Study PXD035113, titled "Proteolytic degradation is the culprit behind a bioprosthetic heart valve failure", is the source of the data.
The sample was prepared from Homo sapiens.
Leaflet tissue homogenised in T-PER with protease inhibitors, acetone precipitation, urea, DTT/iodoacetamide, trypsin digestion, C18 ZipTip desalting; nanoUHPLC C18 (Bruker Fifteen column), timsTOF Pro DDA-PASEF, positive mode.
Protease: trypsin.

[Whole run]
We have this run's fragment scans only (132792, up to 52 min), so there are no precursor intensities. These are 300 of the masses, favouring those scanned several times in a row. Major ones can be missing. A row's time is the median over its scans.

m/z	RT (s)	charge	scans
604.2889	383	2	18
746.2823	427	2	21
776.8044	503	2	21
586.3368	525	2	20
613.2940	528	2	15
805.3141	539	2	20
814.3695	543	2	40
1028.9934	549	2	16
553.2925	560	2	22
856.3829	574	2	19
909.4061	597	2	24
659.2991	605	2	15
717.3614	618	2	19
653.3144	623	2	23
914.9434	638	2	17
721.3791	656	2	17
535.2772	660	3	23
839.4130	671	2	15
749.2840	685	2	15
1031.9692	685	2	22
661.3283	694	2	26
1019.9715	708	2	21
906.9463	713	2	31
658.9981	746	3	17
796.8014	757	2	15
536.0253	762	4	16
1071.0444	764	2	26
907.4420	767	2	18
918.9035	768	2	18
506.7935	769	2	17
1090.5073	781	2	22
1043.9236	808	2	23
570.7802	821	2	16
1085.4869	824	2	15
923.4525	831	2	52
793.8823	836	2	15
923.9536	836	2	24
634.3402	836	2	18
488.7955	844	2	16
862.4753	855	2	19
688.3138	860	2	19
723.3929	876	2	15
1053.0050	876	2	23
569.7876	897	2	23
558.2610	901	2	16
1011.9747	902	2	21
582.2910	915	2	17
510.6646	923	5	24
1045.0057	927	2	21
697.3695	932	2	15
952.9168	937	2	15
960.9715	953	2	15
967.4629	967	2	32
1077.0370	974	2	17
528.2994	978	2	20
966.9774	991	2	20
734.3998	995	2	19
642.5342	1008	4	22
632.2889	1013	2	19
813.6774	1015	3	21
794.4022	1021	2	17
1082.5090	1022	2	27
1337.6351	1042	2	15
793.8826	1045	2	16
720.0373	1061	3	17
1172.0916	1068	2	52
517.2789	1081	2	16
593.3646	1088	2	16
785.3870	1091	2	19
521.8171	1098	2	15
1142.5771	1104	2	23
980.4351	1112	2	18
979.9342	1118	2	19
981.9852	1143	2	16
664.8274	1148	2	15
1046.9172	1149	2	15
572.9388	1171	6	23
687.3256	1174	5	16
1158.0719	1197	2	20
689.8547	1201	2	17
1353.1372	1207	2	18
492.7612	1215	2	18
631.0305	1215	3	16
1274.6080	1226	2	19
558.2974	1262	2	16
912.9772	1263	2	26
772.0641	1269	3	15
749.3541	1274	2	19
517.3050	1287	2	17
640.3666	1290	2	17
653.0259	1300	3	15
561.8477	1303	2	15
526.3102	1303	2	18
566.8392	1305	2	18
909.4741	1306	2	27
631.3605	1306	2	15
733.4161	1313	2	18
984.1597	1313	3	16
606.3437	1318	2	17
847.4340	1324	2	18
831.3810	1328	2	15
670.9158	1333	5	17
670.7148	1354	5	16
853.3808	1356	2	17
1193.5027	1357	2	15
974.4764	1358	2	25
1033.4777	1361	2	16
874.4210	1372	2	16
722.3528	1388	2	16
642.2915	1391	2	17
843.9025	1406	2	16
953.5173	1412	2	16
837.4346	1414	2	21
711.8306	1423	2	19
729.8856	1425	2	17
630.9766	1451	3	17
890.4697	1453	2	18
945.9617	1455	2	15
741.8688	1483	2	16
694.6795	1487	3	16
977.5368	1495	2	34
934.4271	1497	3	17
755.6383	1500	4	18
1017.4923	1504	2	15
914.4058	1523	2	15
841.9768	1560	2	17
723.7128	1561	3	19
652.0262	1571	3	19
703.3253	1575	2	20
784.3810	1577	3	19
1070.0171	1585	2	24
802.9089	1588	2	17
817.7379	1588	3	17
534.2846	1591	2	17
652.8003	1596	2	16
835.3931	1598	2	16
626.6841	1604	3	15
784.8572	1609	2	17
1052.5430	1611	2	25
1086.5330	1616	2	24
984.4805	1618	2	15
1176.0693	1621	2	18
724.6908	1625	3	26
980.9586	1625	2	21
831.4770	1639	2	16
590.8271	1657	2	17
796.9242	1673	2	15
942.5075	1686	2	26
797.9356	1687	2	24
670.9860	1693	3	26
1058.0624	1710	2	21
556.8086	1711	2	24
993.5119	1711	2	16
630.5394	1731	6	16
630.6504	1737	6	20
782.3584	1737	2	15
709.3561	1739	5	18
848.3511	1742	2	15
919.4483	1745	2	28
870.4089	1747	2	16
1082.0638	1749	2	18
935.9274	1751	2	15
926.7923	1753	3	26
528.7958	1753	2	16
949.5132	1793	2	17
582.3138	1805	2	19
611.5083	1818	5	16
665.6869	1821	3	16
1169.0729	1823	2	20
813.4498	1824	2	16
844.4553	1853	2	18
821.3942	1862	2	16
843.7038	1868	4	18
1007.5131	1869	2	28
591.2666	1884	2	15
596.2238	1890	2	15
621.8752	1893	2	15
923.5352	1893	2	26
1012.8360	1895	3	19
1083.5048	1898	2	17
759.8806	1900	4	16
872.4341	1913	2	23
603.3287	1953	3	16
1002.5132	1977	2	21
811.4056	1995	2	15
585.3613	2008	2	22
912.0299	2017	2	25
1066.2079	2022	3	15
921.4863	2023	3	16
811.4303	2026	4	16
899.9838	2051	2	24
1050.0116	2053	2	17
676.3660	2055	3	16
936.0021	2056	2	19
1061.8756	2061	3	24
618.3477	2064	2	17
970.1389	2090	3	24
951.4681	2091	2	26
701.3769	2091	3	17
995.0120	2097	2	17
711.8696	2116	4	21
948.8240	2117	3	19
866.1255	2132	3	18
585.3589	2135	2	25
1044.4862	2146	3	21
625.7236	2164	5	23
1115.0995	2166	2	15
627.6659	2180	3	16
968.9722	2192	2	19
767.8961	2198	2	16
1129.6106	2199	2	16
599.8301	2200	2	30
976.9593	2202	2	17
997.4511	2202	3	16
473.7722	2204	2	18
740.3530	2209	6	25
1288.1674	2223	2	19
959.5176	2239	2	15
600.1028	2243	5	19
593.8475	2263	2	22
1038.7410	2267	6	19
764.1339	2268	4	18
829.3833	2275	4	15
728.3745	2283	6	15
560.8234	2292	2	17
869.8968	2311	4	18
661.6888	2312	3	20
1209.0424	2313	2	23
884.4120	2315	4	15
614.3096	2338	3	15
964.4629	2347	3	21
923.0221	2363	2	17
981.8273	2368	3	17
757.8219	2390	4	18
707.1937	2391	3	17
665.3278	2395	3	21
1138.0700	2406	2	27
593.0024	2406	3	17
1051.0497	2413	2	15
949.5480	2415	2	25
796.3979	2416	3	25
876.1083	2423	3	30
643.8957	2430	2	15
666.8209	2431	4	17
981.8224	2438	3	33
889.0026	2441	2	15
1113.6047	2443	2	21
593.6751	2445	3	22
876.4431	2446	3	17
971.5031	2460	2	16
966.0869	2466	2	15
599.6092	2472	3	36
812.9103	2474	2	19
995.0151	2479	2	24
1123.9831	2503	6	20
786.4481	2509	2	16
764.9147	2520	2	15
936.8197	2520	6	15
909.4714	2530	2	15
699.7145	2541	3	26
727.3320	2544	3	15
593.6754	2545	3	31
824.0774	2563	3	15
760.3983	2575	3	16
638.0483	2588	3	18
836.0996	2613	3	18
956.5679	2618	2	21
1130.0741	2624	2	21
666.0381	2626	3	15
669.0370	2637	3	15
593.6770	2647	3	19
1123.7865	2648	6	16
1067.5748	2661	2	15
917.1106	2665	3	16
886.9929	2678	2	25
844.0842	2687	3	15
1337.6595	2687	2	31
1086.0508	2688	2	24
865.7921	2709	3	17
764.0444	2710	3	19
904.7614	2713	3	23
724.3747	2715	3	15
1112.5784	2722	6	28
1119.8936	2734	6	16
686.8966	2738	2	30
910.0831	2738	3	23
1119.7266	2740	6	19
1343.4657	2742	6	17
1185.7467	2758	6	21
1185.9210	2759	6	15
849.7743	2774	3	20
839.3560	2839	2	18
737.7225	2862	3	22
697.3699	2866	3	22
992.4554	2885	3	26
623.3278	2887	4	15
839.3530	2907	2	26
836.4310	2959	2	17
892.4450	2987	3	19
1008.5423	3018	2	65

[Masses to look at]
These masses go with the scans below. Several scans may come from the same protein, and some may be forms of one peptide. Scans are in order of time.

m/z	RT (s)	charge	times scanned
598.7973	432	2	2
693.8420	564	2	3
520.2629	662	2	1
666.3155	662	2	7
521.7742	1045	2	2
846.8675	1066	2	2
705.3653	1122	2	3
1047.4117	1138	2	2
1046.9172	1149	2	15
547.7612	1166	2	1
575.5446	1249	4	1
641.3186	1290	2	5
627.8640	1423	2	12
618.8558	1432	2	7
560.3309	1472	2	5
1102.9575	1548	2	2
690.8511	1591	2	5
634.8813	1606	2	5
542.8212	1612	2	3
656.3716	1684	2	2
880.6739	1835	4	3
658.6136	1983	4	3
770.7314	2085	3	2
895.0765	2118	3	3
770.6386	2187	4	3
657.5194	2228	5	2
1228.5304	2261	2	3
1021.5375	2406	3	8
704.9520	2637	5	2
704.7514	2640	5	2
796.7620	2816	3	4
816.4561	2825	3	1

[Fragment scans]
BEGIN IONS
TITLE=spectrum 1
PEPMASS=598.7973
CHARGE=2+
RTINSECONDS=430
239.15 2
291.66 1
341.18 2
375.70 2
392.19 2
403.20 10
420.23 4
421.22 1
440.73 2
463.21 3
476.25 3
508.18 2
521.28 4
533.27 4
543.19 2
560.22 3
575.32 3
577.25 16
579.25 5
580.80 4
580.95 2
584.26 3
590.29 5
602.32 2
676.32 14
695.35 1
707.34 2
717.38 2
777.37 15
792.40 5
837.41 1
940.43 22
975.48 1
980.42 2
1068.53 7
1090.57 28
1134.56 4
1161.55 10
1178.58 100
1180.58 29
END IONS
Peak assignments: 940.43 is y7, 577.25 is y4, 777.37 is y6, 676.32 is y5, 403.20 is b3-NH3, 1068.53 is y8, 590.29 is precursor-NH3++, 521.28 is b4, 420.23 is b3, 463.21 is y3, 560.22 is y4-NH3, 239.15 is b2-H2O, 602.32 is b5-H2O
Sequences that fit:
1) QKYTVNQC[Carbamidomethyl]R [very high]
Protein: Ceruloplasmin (CP, P00450)

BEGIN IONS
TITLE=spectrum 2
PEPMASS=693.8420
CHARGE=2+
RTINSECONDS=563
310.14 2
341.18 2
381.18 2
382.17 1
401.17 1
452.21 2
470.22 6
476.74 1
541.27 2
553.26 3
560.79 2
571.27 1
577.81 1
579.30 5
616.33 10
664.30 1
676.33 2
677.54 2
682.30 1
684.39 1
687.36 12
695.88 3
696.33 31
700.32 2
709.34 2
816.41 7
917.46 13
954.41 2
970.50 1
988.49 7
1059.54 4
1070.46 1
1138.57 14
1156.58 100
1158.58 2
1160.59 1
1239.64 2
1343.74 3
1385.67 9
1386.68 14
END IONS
Peak assignments: 1156.58 is y12, 1138.57 is y12-H2O, 1386.68 is precursor, 917.46 is y9, 687.36 is y7, 616.33 is y6, 988.49 is y10, 816.41 is y8, 470.22 is b5, 1059.54 is y11, 553.26 is b6-H2O, 381.18 is b4-H2O, 310.14 is b3-H2O, 1239.64 is y13-H2O, 452.21 is b5-H2O, 541.27 is int. PAATEA, 341.18 is int. TPAA, 700.32 is b7, 682.30 is b7-H2O, 571.27 is b6
Sequences that fit:
1) ETPAATEAPSSTPK [very high]
Protein: Brain acid soluble protein 1 (BASP1, P80723)

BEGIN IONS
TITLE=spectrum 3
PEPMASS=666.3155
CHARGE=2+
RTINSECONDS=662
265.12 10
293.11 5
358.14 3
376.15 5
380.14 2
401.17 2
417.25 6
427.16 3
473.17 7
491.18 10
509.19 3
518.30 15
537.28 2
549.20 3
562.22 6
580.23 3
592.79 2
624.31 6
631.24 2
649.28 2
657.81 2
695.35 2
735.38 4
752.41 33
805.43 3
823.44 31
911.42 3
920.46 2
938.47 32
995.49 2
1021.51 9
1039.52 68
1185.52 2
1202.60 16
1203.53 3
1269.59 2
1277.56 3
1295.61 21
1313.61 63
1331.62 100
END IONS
Peak assignments: 1331.62 is precursor, 1039.52 is y9, 752.41 is y6, 938.47 is y8, 823.44 is y7, 518.30 is y4, 265.12 is a2, 491.18 is b4-H2O, 1021.51 is y9-H2O, 562.22 is b5-H2O, 293.11 is b2, 376.15 is b3-H2O, 735.38 is y6-NH3, 509.19 is b4, 805.43 is y7-H2O, 580.23 is b5, 1185.52 is b10, 592.79 is y10-H2O++, 920.46 is y8-H2O, 380.14 is int. YTD
Sequences that fit:
1) EYTDASFTNRK [very high]
Protein: Ceruloplasmin (CP, P00450)

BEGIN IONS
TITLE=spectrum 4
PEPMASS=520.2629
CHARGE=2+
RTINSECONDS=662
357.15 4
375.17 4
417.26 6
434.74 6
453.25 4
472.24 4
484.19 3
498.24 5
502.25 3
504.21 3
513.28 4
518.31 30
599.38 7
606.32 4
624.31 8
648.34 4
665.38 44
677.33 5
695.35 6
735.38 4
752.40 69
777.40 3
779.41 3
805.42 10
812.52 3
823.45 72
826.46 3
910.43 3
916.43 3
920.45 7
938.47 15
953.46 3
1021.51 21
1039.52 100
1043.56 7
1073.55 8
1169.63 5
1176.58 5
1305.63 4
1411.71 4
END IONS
Relative to scan 3, the neutral mass is about 292.11 Da lighter. The peaks in common include scan 3's y4, y6, y7 and y8.
Peak assignments: 1039.52 is precursor, 823.45 is y7, 752.40 is y6, 665.38 is y5, 518.31 is y4, 938.47 is y8, 805.42 is y7-H2O, 920.45 is y8-H2O, 417.26 is y3, 648.34 is y5-NH3, 735.38 is y6-NH3, 504.21 is b5-H2O
Sequences that fit:
1) TDASFTNRK [very high]
Protein: Ceruloplasmin (CP, P00450)

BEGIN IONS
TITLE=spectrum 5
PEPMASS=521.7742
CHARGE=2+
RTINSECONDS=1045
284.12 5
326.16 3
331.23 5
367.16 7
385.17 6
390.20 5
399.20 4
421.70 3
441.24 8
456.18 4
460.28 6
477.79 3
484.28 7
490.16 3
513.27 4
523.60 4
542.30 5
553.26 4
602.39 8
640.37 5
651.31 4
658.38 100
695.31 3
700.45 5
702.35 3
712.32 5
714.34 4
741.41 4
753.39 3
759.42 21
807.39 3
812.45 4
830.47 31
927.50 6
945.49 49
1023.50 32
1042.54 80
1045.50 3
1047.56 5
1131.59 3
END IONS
Peak assignments: 658.38 is y6, 1042.54 is precursor, 945.49 is y9, 830.47 is y8, 759.42 is y7, 441.24 is int. PTEL, 367.16 is b4-H2O, 460.28 is y4, 385.17 is b4, 331.23 is y3, 284.12 is b3, 640.37 is y6-H2O, 712.32 is b7, 812.45 is y8-H2O, 741.41 is y7-H2O, 807.39 is b8-H2O
Sequences that fit:
1) PDATPTELAK [very high]
Protein: Vitamin D-binding protein (GC, P02774)

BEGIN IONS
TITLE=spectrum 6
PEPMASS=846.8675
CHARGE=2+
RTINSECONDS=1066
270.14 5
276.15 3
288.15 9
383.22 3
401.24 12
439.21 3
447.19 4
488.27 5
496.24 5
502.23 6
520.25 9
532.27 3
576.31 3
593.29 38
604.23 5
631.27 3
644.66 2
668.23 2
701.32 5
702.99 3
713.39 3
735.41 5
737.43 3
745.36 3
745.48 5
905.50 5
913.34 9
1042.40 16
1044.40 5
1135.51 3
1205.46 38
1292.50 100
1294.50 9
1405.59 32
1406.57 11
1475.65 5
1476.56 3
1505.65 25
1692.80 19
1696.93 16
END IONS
Peak assignments: 1292.50 is y10, 1205.46 is y9, 593.29 is y5, 1405.59 is y11, 1042.40 is y8, 401.24 is b4, 288.15 is b3, 913.34 is y7, 270.14 is b3-H2O, 496.24 is y4, 488.27 is b5, 447.19 is int. PGYE, 276.15 is y2, 383.22 is b4-H2O, 439.21 is y3
Sequences that fit:
1) STVISYEC[Carbamidomethyl]C[Carbamidomethyl]PGYEK [very high]
Protein: Transforming growth factor-beta-induced protein ig-h3 (TGFBI, Q15582)

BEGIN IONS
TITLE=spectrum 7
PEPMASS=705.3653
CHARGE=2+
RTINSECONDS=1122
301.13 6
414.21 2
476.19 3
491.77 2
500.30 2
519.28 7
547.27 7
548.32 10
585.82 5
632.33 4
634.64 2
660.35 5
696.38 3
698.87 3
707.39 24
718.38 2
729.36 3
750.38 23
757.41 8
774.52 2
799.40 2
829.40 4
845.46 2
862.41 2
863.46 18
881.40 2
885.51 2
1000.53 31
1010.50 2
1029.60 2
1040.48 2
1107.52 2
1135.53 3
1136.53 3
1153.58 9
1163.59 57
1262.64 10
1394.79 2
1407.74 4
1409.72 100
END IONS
Peak assignments: 1409.72 is precursor, 1163.59 is y9, 1000.53 is y8, 750.38 is y6, 863.46 is y7, 1262.64 is y10, 548.32 is y4, 547.27 is b4, 519.28 is a4, 660.35 is b5, 1136.53 is b9 isotope, 1135.53 is b9, 845.46 is y7-H2O, 862.41 is b7, 491.77 is y8-H2O++
Sequences that fit:
1) FVYHLSDLC[Carbamidomethyl]KK [very high]
Protein: Immunoglobulin J chain (JCHAIN, P01591)

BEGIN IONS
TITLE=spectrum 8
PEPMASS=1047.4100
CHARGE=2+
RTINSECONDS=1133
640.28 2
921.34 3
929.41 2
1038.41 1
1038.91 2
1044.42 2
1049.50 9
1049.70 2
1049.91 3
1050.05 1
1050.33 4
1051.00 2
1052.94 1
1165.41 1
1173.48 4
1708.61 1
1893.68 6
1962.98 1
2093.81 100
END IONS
Peak assignments: 2093.81 is precursor, 1893.68 is y16, 1173.48 is y10, 921.34 is b8, 640.28 is y5, 1044.42 is y9, 1038.91 is precursor-NH3++, 929.41 is y8, 1165.41 is b10, 1038.41 is precursor-H2O++
Sequences that fit:
1) SLGEC[Carbamidomethyl]C[Carbamidomethyl]DVEDSTTC[Carbamidomethyl]FN[Deamidated]AK [high]
Protein: Vitamin D-binding protein (GC, P02774)

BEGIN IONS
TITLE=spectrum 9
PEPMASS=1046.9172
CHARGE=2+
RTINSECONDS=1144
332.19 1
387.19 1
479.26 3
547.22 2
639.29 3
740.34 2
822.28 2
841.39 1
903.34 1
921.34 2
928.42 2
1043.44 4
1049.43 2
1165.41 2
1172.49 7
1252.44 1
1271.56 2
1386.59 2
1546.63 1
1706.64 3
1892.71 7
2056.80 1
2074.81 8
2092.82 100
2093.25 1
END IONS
Relative to scan 8, this peptide measures about 0.99 Da lighter. The peaks in common include that scan's b8 and b10. Moved by the same mass: scan 8's y5 to 639.29, y8 to 928.42, y9 to 1043.44, y10 to 1172.49, y16 to 1892.71.
Peak assignments: 2092.82 is precursor, 1172.49 is y10, 1892.71 is y16, 1043.44 is y9, 1706.64 is y14, 639.29 is y5, 479.26 is y4, 740.34 is y6, 1271.56 is y11, 921.34 is b8, 928.42 is y8, 1165.41 is b10, 547.22 is b5, 822.28 is b7, 1386.59 is y12, 1546.63 is y13, 332.19 is y3, 1252.44 is b11, 903.34 is b8-H2O, 841.39 is y7, 387.19 is b4
Sequences that fit:
1) SLGEC[Carbamidomethyl]C[Carbamidomethyl]DVEDSTTC[Carbamidomethyl]FNAK [very high]
Protein: Vitamin D-binding protein (GC, P02774)

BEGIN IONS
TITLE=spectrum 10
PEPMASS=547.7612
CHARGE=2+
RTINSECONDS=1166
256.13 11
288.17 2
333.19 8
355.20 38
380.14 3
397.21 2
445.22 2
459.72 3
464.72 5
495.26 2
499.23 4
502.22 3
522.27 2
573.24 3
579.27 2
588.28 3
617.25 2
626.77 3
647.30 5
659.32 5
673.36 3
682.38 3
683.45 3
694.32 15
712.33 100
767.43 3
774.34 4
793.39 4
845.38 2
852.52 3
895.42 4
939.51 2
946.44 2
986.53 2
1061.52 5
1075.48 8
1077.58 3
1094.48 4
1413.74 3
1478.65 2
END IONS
Peak assignments: no assignments
Sequences that fit: no reliable match

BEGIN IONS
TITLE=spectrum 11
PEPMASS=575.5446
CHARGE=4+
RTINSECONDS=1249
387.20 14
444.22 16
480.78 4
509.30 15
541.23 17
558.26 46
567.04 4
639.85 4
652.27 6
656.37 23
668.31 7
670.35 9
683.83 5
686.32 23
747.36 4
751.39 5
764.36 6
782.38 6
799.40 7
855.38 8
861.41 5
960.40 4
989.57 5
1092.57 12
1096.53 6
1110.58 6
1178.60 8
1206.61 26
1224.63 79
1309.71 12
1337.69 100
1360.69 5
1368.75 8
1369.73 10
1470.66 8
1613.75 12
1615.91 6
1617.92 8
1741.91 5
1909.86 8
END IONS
Peak assignments: 1337.69 is b12, 1224.63 is b11, 558.26 is y5, 1206.61 is b11-H2O, 686.32 is y6, 541.23 is y5-NH3, 444.22 is y4, 387.20 is y3, 1309.71 is a12, 1092.57 is b10-H2O, 799.40 is y7, 668.31 is y6-H2O, 1110.58 is b10, 782.38 is y7-NH3, 1741.91 is b15
Sequences that fit:
1) KLISVDTEHSNIYLQNGPDR [high]
Protein: Ceruloplasmin (CP, P00450)

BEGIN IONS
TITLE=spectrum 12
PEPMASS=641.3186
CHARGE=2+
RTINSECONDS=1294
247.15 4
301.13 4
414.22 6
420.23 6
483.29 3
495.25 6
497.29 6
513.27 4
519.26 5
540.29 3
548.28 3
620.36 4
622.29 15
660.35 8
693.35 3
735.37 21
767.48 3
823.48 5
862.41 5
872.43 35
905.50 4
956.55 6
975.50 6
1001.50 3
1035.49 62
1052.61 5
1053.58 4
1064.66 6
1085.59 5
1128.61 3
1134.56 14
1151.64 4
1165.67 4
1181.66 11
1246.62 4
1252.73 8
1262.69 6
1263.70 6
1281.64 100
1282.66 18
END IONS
Relative to scan 7, this peptide measures about 128.09 Da lighter. The peaks in common include that scan's b5 and b7. Moved by the same mass: scan 7's y4 to 420.23 (y3 here), y6 to 622.29 (y5 here), y7 to 735.37 (y6 here), y8 to 872.43 (y7 here), y9 to 1035.49 (y8 here).
Peak assignments: 1281.64 is precursor, 1035.49 is y8, 872.43 is y7, 735.37 is y6, 622.29 is y5, 1134.56 is y9, 660.35 is b5, 420.23 is y3, 975.50 is b8, 862.41 is b7, 247.15 is b2, 301.13 is int. YH
Sequences that fit:
1) FVYHLSDLC[Carbamidomethyl]K [very high]
Protein: Immunoglobulin J chain (JCHAIN, P01591)

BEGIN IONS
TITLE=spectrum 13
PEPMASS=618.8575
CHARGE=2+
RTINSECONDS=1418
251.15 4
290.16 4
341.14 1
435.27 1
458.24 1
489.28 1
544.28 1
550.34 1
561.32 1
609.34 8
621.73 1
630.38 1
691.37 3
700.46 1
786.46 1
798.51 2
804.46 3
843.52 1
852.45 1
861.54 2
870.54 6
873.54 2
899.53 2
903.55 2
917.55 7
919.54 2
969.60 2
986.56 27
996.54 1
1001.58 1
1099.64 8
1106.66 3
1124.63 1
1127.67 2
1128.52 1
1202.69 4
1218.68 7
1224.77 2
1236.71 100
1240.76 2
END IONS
Peak assignments: no assignments
Sequences that fit: no reliable match

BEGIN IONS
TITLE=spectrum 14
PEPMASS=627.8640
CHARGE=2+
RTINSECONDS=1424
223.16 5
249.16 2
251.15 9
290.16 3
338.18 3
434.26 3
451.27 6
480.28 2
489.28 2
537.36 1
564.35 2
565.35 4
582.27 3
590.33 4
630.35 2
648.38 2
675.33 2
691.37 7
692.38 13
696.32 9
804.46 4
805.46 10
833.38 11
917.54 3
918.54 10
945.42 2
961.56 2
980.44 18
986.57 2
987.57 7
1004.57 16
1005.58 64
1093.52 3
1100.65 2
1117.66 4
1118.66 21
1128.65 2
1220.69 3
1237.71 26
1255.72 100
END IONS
Peak assignments: 1004.57 is y9, 251.15 is b2, 691.37 is y6, 451.27 is b4, 223.16 is a2, 804.46 is y7, 1117.66 is y10, 590.33 is y5, 917.54 is y8, 338.18 is b3, 564.35 is b5, 489.28 is y4, 986.57 is y9-H2O
Sequences that fit:
1) HLSLLTTLSNR [very high]
Protein: Vitamin D-binding protein (GC, P02774)
Looks chimeric with: YIFHNFMER, 2+, precursor 628.80. Ions: 582.27 is y4, 696.32 is y5, 833.38 is y6, 980.44 is y7, 1093.52 is y8

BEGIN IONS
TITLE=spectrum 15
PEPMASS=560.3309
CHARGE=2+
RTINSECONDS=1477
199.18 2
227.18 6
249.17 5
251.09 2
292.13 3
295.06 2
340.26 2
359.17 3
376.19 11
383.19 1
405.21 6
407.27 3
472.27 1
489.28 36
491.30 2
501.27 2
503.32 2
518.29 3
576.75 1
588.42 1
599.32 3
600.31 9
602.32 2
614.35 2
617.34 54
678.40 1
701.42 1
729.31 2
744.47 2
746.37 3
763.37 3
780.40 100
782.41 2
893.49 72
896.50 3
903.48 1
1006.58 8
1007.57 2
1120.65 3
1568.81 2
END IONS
Peak assignments: 780.40 is y6, 893.49 is y7, 617.34 is y5, 600.31 is y5-NH3, 1006.58 is y8, 227.18 is b2, 763.37 is y6-NH3, 503.32 is b4, 340.26 is b3, 199.18 is a2
Sequences that fit:
1) ILLYHAVKY [very high]
Protein: Lipopolysaccharide-responsive and beige-like anchor protein (LRBA, P50851)

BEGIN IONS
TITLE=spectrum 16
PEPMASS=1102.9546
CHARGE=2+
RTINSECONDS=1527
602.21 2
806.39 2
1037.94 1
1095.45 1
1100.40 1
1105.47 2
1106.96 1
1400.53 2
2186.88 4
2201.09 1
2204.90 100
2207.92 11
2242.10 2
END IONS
Peak assignments: 2204.90 is precursor, 602.21 is b5, 806.39 is y7, 1100.40 is b9
Sequences that fit:
1) MHSMN[Deamidated]GFMYGNQPGLTMC[Carbamidomethyl]K [low]
Protein: Ceruloplasmin (CP, P00450), if the peptide is right

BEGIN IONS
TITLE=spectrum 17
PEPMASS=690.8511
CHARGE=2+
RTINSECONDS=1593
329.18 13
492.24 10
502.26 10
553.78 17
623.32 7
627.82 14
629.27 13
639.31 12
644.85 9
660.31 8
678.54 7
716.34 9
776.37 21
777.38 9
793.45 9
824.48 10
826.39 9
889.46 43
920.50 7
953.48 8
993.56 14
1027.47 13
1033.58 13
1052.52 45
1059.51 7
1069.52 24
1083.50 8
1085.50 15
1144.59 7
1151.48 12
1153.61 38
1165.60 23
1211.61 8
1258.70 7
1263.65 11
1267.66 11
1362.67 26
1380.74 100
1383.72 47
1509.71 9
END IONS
Peak assignments: 1052.52 is y8, 889.46 is y7, 1165.60 is y9, 776.37 is y6, 329.18 is b3, 492.24 is b4
Sequences that fit:
1) NTLYLQMN[Deamidated]NLR [very low]
2) NTLYLQ[Deamidated]MNNLR [very low]
3) NTLYLQMNN[Deamidated]LR [very low]
Too few site-determining ions to place the modification firmly.
Protein: Probable non-functional immunoglobulin heavy variable 3-38 (IGHV3-38, A0A0C4DH36), if the peptide is right

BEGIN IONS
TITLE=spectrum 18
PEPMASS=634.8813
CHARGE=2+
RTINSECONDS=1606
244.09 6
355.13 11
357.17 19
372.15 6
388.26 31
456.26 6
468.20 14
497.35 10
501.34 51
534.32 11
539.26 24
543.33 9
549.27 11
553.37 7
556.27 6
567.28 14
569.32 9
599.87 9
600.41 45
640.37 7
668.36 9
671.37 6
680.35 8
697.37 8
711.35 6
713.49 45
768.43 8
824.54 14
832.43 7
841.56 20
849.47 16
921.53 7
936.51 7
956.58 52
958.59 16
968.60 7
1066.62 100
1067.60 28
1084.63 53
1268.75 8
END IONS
Peak assignments: 1066.62 is y10-H2O, 1084.63 is y10, 956.58 is y9, 501.34 is y5, 713.49 is y7, 600.41 is y6, 388.26 is y4, 1067.60 is y10-NH3, 841.56 is y8, 357.17 is int. LQD, 824.54 is y8-NH3, 534.32 is y10-NH3++, 768.43 is b7, 244.09 is int. QD, 372.15 is int. QDQ, 556.27 is b5
Sequences that fit:
1) ALQDQLVLVAAK [very high]
Protein: Angiotensinogen (AGT, P01019)

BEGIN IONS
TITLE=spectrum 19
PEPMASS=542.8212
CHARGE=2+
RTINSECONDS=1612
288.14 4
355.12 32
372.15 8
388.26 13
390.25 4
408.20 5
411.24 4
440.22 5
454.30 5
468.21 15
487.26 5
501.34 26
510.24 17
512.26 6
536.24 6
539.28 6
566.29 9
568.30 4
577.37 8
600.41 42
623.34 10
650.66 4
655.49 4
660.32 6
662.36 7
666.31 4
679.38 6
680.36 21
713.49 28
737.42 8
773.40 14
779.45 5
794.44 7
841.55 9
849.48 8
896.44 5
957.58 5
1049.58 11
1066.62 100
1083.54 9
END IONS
Compared with scan 18, the neutral mass is about 184.12 Da lighter. Shared peaks include that scan's y4, y5, y6, y7 and y8. Shifted by that mass: that scan's b5 to 372.15 (b3 here).
Peak assignments: 600.41 is y6, 355.12 is b3-NH3, 713.49 is y7, 501.34 is y5, 680.36 is b6-NH3, 468.21 is b4-NH3, 388.26 is y4, 841.55 is y8, 566.29 is b5-H2O, 372.15 is b3, 849.48 is b8-H2O, 679.38 is b6-H2O
Sequences that fit:
1) QDQLVLVAAK [very high]
Protein: Angiotensinogen (AGT, P01019)

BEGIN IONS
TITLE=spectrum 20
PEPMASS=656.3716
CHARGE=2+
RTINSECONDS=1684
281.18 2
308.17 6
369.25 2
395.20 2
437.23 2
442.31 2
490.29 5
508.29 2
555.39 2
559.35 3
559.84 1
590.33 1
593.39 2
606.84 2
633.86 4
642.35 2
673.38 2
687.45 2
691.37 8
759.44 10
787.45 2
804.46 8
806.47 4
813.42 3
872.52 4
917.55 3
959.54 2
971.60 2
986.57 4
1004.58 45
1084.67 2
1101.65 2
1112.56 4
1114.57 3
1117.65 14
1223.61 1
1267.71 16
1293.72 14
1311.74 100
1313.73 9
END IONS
Against scan 14, the neutral mass is about 57.02 Da heavier. Recurring here: scan 14's y5, y6, y7, y8, y9 and y10. Moved by the same mass: that scan's b2 to 308.17, b3 to 395.20, b4 to 508.29.
Peak assignments: 1311.74 is precursor, 1004.58 is y9, 1117.65 is y10, 691.37 is y6, 804.46 is y7, 308.17 is b2, 986.57 is y9-H2O, 917.55 is y8, 508.29 is b4, 395.20 is b3, 590.33 is y5
Sequences that fit:
1) H[Carbamidomethyl]LSLLTTLSNR [low]
2) [Carbamidomethyl]-HLSLLTTLSNR [very low]
Too few site-determining ions to place the modification firmly.
Protein: Vitamin D-binding protein (GC, P02774)

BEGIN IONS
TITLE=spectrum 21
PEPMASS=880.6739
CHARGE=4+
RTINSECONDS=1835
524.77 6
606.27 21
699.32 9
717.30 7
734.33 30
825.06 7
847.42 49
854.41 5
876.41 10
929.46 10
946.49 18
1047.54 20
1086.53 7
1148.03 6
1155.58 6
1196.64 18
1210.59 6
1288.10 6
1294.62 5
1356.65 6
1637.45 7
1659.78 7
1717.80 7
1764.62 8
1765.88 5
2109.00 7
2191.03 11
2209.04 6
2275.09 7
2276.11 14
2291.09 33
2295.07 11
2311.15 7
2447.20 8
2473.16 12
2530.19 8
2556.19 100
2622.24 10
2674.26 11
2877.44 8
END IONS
Peak assignments: 2556.19 is b22-H2O, 847.42 is y7, 734.33 is y6, 606.27 is y5, 1047.54 is y9, 946.49 is y8, 2473.16 is b21, 2191.03 is b19-H2O, 876.41 is precursor-NH3++++, 2622.24 is y23-H2O, 929.46 is b24+++, 825.06 is b21+++, 717.30 is y6-NH3, 2209.04 is b19, 1210.59 is y10, 1294.62 is y11-NH3
Sequences that fit:
1) GIWLLHC[Carbamidomethyl]HVTDHIHAGMETTYTVLQNEDTK [low]
Protein: Ceruloplasmin (CP, P00450), if the peptide is right

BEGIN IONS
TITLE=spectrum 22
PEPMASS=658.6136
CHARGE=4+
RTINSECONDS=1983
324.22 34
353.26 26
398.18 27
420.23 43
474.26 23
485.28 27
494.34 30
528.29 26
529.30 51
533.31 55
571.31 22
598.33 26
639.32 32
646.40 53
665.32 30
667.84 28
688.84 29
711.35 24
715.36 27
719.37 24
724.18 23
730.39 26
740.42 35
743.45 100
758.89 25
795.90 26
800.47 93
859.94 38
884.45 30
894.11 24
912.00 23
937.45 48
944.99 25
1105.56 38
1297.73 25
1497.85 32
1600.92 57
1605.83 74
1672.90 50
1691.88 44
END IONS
Peak assignments: 743.45 is y6, 800.47 is y7, 1605.83 is b15, 533.31 is y4, 646.40 is y5, 937.45 is b8, 420.23 is y3, 859.94 is b16++, 639.32 is b11++, 944.99 is b18++
Sequences that fit:
1) IYHSHIDAPKDIASGLIGPLIIC[Carbamidomethyl]K [high]
Protein: Ceruloplasmin (CP, P00450)

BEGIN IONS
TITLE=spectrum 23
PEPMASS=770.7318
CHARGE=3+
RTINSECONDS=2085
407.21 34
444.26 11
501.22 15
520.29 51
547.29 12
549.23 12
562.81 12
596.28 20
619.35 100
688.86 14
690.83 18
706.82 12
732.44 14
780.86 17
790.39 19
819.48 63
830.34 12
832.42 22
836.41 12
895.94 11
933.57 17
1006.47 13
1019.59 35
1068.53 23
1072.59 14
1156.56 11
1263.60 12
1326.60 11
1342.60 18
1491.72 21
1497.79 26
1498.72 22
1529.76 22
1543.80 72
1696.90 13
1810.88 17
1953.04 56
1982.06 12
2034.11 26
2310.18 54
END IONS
Peak assignments: 619.35 is y5, 819.48 is y7, 2310.18 is precursor, 520.29 is y4, 1019.59 is y9, 407.21 is y3, 1068.53 is b19++, 1491.72 is b13, 596.28 is b5-H2O, 780.86 is b14-H2O++, 732.44 is y6, 1696.90 is y15, 895.94 is b16++
Sequences that fit:
1) EFSHLGKEDFTSLSLVLYS[Dehydrated]R [low]
Protein: Vitamin D-binding protein (GC, P02774), if the peptide is right

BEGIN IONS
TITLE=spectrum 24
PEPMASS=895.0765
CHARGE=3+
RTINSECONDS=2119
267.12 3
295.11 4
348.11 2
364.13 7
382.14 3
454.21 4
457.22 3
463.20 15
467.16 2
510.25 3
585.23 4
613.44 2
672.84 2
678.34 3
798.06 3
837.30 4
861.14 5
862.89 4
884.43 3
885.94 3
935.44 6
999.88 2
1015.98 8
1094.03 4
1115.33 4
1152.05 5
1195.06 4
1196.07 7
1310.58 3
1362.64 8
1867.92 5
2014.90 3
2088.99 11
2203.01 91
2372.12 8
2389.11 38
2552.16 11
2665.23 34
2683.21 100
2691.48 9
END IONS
Peak assignments: 2683.21 is precursor, 2203.01 is y20, 2389.11 is y22, 463.20 is b4-H2O, 2552.16 is y23, 2372.12 is y22-NH3, 1015.98 is y18++, 1362.64 is y12, 364.13 is b3-H2O, 1867.92 is y17, 1195.06 is y22++, 295.11 is b2, 382.14 is b3, 267.12 is a2
Sequences that fit:
1) MYSVN[Deamidated]GYTFGSLPGLSMC[Carbamidomethyl]AEDRVK [moderate]
Protein: Ceruloplasmin (CP, P00450), if the peptide is right

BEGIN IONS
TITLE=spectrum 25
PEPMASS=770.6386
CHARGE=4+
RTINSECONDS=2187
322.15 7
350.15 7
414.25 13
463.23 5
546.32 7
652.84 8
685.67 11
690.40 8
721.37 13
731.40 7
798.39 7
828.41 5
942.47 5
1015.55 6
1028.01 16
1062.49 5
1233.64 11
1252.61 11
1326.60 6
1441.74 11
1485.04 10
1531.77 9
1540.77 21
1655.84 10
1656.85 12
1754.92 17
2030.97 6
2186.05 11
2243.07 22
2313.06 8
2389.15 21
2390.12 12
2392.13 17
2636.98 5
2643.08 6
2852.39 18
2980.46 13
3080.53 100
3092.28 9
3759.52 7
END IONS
Peak assignments: 2243.07 is y21, 1540.77 is y14, 2389.15 is b21-NH3, 2852.39 is y25, 1754.92 is y16, 1028.01 is y19++, 2980.46 is y26, 414.25 is b3, 721.37 is y13++, 2390.12 is y22, 1656.85 is y15 isotope, 1233.64 is y11, 685.67 is y19+++, 1441.74 is y13, 2186.05 is y20, 1655.84 is y15, 652.84 is y12++, 690.40 is b5, 350.15 is int. WY, 731.40 is y7, 322.15 is int. WY-CO, 546.32 is y5, 1015.55 is y9, 463.23 is int. WYL, 828.41 is y15++, 942.47 is y17++
Sequences that fit:
1) VKWYLFGMGNEVDVHAAFFHGQALTNK [very high]
Protein: Ceruloplasmin (CP, P00450)

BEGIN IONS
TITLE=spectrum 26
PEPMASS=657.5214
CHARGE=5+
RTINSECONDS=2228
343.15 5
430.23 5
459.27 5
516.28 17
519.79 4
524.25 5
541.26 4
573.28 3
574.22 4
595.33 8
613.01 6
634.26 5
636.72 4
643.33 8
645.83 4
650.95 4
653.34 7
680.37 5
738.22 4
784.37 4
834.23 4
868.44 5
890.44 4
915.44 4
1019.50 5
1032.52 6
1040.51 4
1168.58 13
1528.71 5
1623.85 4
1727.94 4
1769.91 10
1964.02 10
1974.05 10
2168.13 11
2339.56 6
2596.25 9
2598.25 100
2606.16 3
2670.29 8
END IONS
Peak assignments: 2598.25 is y24, 516.28 is y5, 1168.58 is y11, 2168.13 is y20, 653.34 is y6, 459.27 is y4, 890.44 is y25+++
Sequences that fit:
1) AGC[Carbamidomethyl]QVVAPSDMMDGRVEAIKEALMAHGLGNR [low]
Protein: Delta-aminolevulinic acid dehydratase (ALAD, P13716), if the peptide is right

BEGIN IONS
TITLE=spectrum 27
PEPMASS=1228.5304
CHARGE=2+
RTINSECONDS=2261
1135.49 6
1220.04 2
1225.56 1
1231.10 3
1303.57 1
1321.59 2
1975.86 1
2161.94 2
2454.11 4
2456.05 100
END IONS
Peak assignments: 2456.05 is precursor, 1135.49 is y10, 1321.59 is b12, 2161.94 is y20, 1220.04 is precursor-NH3++, 1975.86 is y18, 1303.57 is b12-H2O
Sequences that fit:
1) MYSVN[Deamidated]GYTFGSLPGLSMC[Carbamidomethyl]AEDR [low]
Protein: Ceruloplasmin (CP, P00450), if the peptide is right

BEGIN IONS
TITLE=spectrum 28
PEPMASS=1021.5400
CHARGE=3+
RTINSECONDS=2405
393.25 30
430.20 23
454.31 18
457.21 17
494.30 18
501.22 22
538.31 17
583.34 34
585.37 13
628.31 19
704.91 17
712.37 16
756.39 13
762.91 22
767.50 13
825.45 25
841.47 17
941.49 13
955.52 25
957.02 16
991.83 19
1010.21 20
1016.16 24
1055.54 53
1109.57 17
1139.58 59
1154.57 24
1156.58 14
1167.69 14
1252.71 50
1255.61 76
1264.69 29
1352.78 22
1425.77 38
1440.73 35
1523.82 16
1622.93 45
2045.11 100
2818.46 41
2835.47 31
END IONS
Peak assignments: 1255.61 is y11, 1252.71 is b11, 1622.93 is b15, 2818.46 is y26-NH3, 583.34 is b5, 2835.47 is y26, 393.25 is y3, 825.45 is y7, 1154.57 is y10, 628.31 is y11++, 454.31 is b4, 494.30 is y4, 704.91 is b13++, 1523.82 is b14
Sequences that fit:
1) NIILEEGKEILVGDVGQTVDDPYATFVK [high]
Protein: Cofilin-1 (CFL1, P23528)

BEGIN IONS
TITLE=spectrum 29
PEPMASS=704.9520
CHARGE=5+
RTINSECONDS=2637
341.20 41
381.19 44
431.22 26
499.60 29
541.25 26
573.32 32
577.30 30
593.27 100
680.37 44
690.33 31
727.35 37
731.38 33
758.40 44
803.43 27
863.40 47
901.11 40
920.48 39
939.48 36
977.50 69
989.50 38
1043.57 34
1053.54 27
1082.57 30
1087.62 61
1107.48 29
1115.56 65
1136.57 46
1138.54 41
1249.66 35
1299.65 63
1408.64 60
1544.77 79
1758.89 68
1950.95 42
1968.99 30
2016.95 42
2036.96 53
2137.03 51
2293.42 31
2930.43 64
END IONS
Peak assignments: 593.27 is b5, 1544.77 is y14, 977.50 is y10, 1758.89 is b16, 1136.57 is y21++, 381.19 is b3, 920.48 is y9, 1249.66 is b11
Sequences that fit:
1) DKHPDLPLAVYHVSGEFAMLWHGAQAGAFDLK [low]
Protein: Delta-aminolevulinic acid dehydratase (ALAD, P13716), if the peptide is right

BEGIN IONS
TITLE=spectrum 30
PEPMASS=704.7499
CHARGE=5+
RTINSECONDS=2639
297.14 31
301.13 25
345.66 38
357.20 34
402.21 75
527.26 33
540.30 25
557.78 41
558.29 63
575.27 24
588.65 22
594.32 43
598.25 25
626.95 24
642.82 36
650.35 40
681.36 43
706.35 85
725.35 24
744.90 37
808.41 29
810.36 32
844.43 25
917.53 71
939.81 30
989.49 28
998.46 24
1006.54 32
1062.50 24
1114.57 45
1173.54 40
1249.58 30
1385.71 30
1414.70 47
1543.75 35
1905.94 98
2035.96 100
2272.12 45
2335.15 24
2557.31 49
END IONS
Peak assignments: no assignments
Sequences that fit: unknown

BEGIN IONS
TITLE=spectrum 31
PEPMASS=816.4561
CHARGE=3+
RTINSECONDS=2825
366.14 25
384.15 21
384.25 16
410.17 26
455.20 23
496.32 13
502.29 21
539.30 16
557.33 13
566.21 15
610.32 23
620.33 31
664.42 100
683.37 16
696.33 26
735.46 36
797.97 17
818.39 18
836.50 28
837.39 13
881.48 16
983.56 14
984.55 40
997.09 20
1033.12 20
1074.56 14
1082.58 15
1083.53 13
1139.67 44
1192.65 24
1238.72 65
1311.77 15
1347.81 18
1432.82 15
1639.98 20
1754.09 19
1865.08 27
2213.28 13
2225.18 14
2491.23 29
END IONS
Peak assignments: 664.42 is y6, 1238.72 is y12, 1139.67 is y11, 735.46 is y7, 836.50 is y8, 696.33 is b7, 366.14 is b4-H2O, 455.20 is b5, 384.15 is b4, 997.09 is y19++, 566.21 is b6-NH3, 983.56 is y9
Sequences that fit:
1) AD[Dehydrated]SQAQLLLSTVVGVFTAPGLHLK [very low]
2) ADS[Dehydrated]QAQLLLSTVVGVFTAPGLHLK [very low]
Too few site-determining ions to place the modification firmly.
Protein: Angiotensinogen (AGT, P01019), if the peptide is right

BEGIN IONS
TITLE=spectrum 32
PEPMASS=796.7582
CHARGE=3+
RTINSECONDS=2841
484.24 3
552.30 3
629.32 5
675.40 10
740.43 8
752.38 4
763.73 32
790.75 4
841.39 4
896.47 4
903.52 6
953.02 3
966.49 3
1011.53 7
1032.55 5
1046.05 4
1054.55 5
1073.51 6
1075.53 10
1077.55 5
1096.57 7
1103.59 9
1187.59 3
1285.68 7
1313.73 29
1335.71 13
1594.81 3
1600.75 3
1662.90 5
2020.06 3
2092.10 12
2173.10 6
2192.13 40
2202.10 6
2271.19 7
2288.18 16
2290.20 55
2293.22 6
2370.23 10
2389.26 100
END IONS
Peak assignments: 2192.13 is y20, 763.73 is y21+++, 1313.73 is y12, 675.40 is y6, 1075.53 is b10, 1103.59 is y10, 2271.19 is y21-H2O, 1285.68 is b12, 1096.57 is y20++, 903.52 is y8, 1032.55 is y9, 1662.90 is y15, 896.47 is y16++, 1046.05 is y19++, 790.75 is precursor-H2O+++, 1600.75 is b15, 484.24 is b5, 953.02 is y17++, 2020.06 is y18, 552.30 is y10++
Sequences that fit:
1) VPTADLEDVLPLAEDITNILSK with a sodium ion in place of a proton (+21.982 Da) (unlocalised) [high]
Protein: Vitamin D-binding protein (GC, P02774)

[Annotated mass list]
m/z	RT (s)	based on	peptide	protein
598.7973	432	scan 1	QKYTVNQC[Carbamidomethyl]R	CP
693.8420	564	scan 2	ETPAATEAPSSTPK	BASP1
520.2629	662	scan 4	TDASFTNRK	CP
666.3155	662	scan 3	EYTDASFTNRK	CP
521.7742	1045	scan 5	PDATPTELAK	GC
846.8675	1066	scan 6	STVISYEC[Carbamidomethyl]C[Carbamidomethyl]PGYEK	TGFBI
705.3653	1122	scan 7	FVYHLSDLC[Carbamidomethyl]KK	JCHAIN
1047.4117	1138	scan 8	SLGEC[Carbamidomethyl]C[Carbamidomethyl]DVEDSTTC[Carbamidomethyl]FN[Deamidated]AK	GC
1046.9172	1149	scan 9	SLGEC[Carbamidomethyl]C[Carbamidomethyl]DVEDSTTC[Carbamidomethyl]FNAK	GC
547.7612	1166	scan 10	unknown	-
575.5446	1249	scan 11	KLISVDTEHSNIYLQNGPDR	CP
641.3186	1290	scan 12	FVYHLSDLC[Carbamidomethyl]K	JCHAIN
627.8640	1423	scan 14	HLSLLTTLSNR	GC
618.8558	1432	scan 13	unknown	-
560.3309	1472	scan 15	ILLYHAVKY	LRBA
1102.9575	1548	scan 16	MHSMN[Deamidated]GFMYGNQPGLTMC[Carbamidomethyl]K (uncertain)	CP, if the peptide is right
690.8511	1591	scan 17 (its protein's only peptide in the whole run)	NTLYLQMN[Deamidated]NLR (only a guess)	IGHV3-38, if the peptide is right (rests on one peptide)
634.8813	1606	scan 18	ALQDQLVLVAAK	AGT
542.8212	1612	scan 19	QDQLVLVAAK	AGT
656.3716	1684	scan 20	H[Carbamidomethyl]LSLLTTLSNR (site uncertain)	GC
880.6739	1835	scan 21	GIWLLHC[Carbamidomethyl]HVTDHIHAGMETTYTVLQNEDTK (uncertain)	CP, if the peptide is right
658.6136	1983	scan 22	IYHSHIDAPKDIASGLIGPLIIC[Carbamidomethyl]K	CP
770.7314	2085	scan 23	EFSHLGKEDFTSLSLVLYS[Dehydrated]R (only a guess)	GC, if the peptide is right
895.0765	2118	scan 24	MYSVN[Deamidated]GYTFGSLPGLSMC[Carbamidomethyl]AEDRVK (uncertain)	CP, if the peptide is right
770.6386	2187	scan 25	VKWYLFGMGNEVDVHAAFFHGQALTNK	CP
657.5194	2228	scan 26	AGC[Carbamidomethyl]QVVAPSDMMDGRVEAIKEALMAHGLGNR (uncertain)	ALAD, if the peptide is right
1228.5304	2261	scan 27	MYSVN[Deamidated]GYTFGSLPGLSMC[Carbamidomethyl]AEDR (uncertain)	CP, if the peptide is right
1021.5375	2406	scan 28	NIILEEGKEILVGDVGQTVDDPYATFVK	CFL1
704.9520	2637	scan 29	DKHPDLPLAVYHVSGEFAMLWHGAQAGAFDLK (uncertain)	ALAD, if the peptide is right
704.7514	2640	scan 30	unknown	-
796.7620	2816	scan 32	VPTADLEDVLPLAEDITNILSK with a sodium ion in place of a proton (+21.982 Da); the site is not settled	GC
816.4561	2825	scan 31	AD[Dehydrated]SQAQLLLSTVVGVFTAPGLHLK (only a guess)	AGT, if the peptide is right

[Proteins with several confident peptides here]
- Scans 1, 3, 4, 11, 22 and 25: 6 peptides of Ceruloplasmin (CP, P00450). These scans cover residues 43-62, 178-201, 281-307, 427-437 and 711-719 of its 1065 residues. Scans 16, 21, 24 and 27 may belong here too.
- Scans 5, 8, 9, 14, 20 and 32: 4 peptides of Vitamin D-binding protein (GC, P02774). These scans cover residues 208-218, 243-264, 371-388 and 431-440 of its 474 residues. Scan 23 may belong here too.
- Scans 7 and 12: 2 peptides of Immunoglobulin J chain (JCHAIN, P01591). These scans cover residues 83-93 of its 159 residues.
- Scans 18 and 19: 2 peptides of Angiotensinogen (AGT, P01019). These scans cover residues 74-85 of its 476 residues. Scan 31 may belong here too.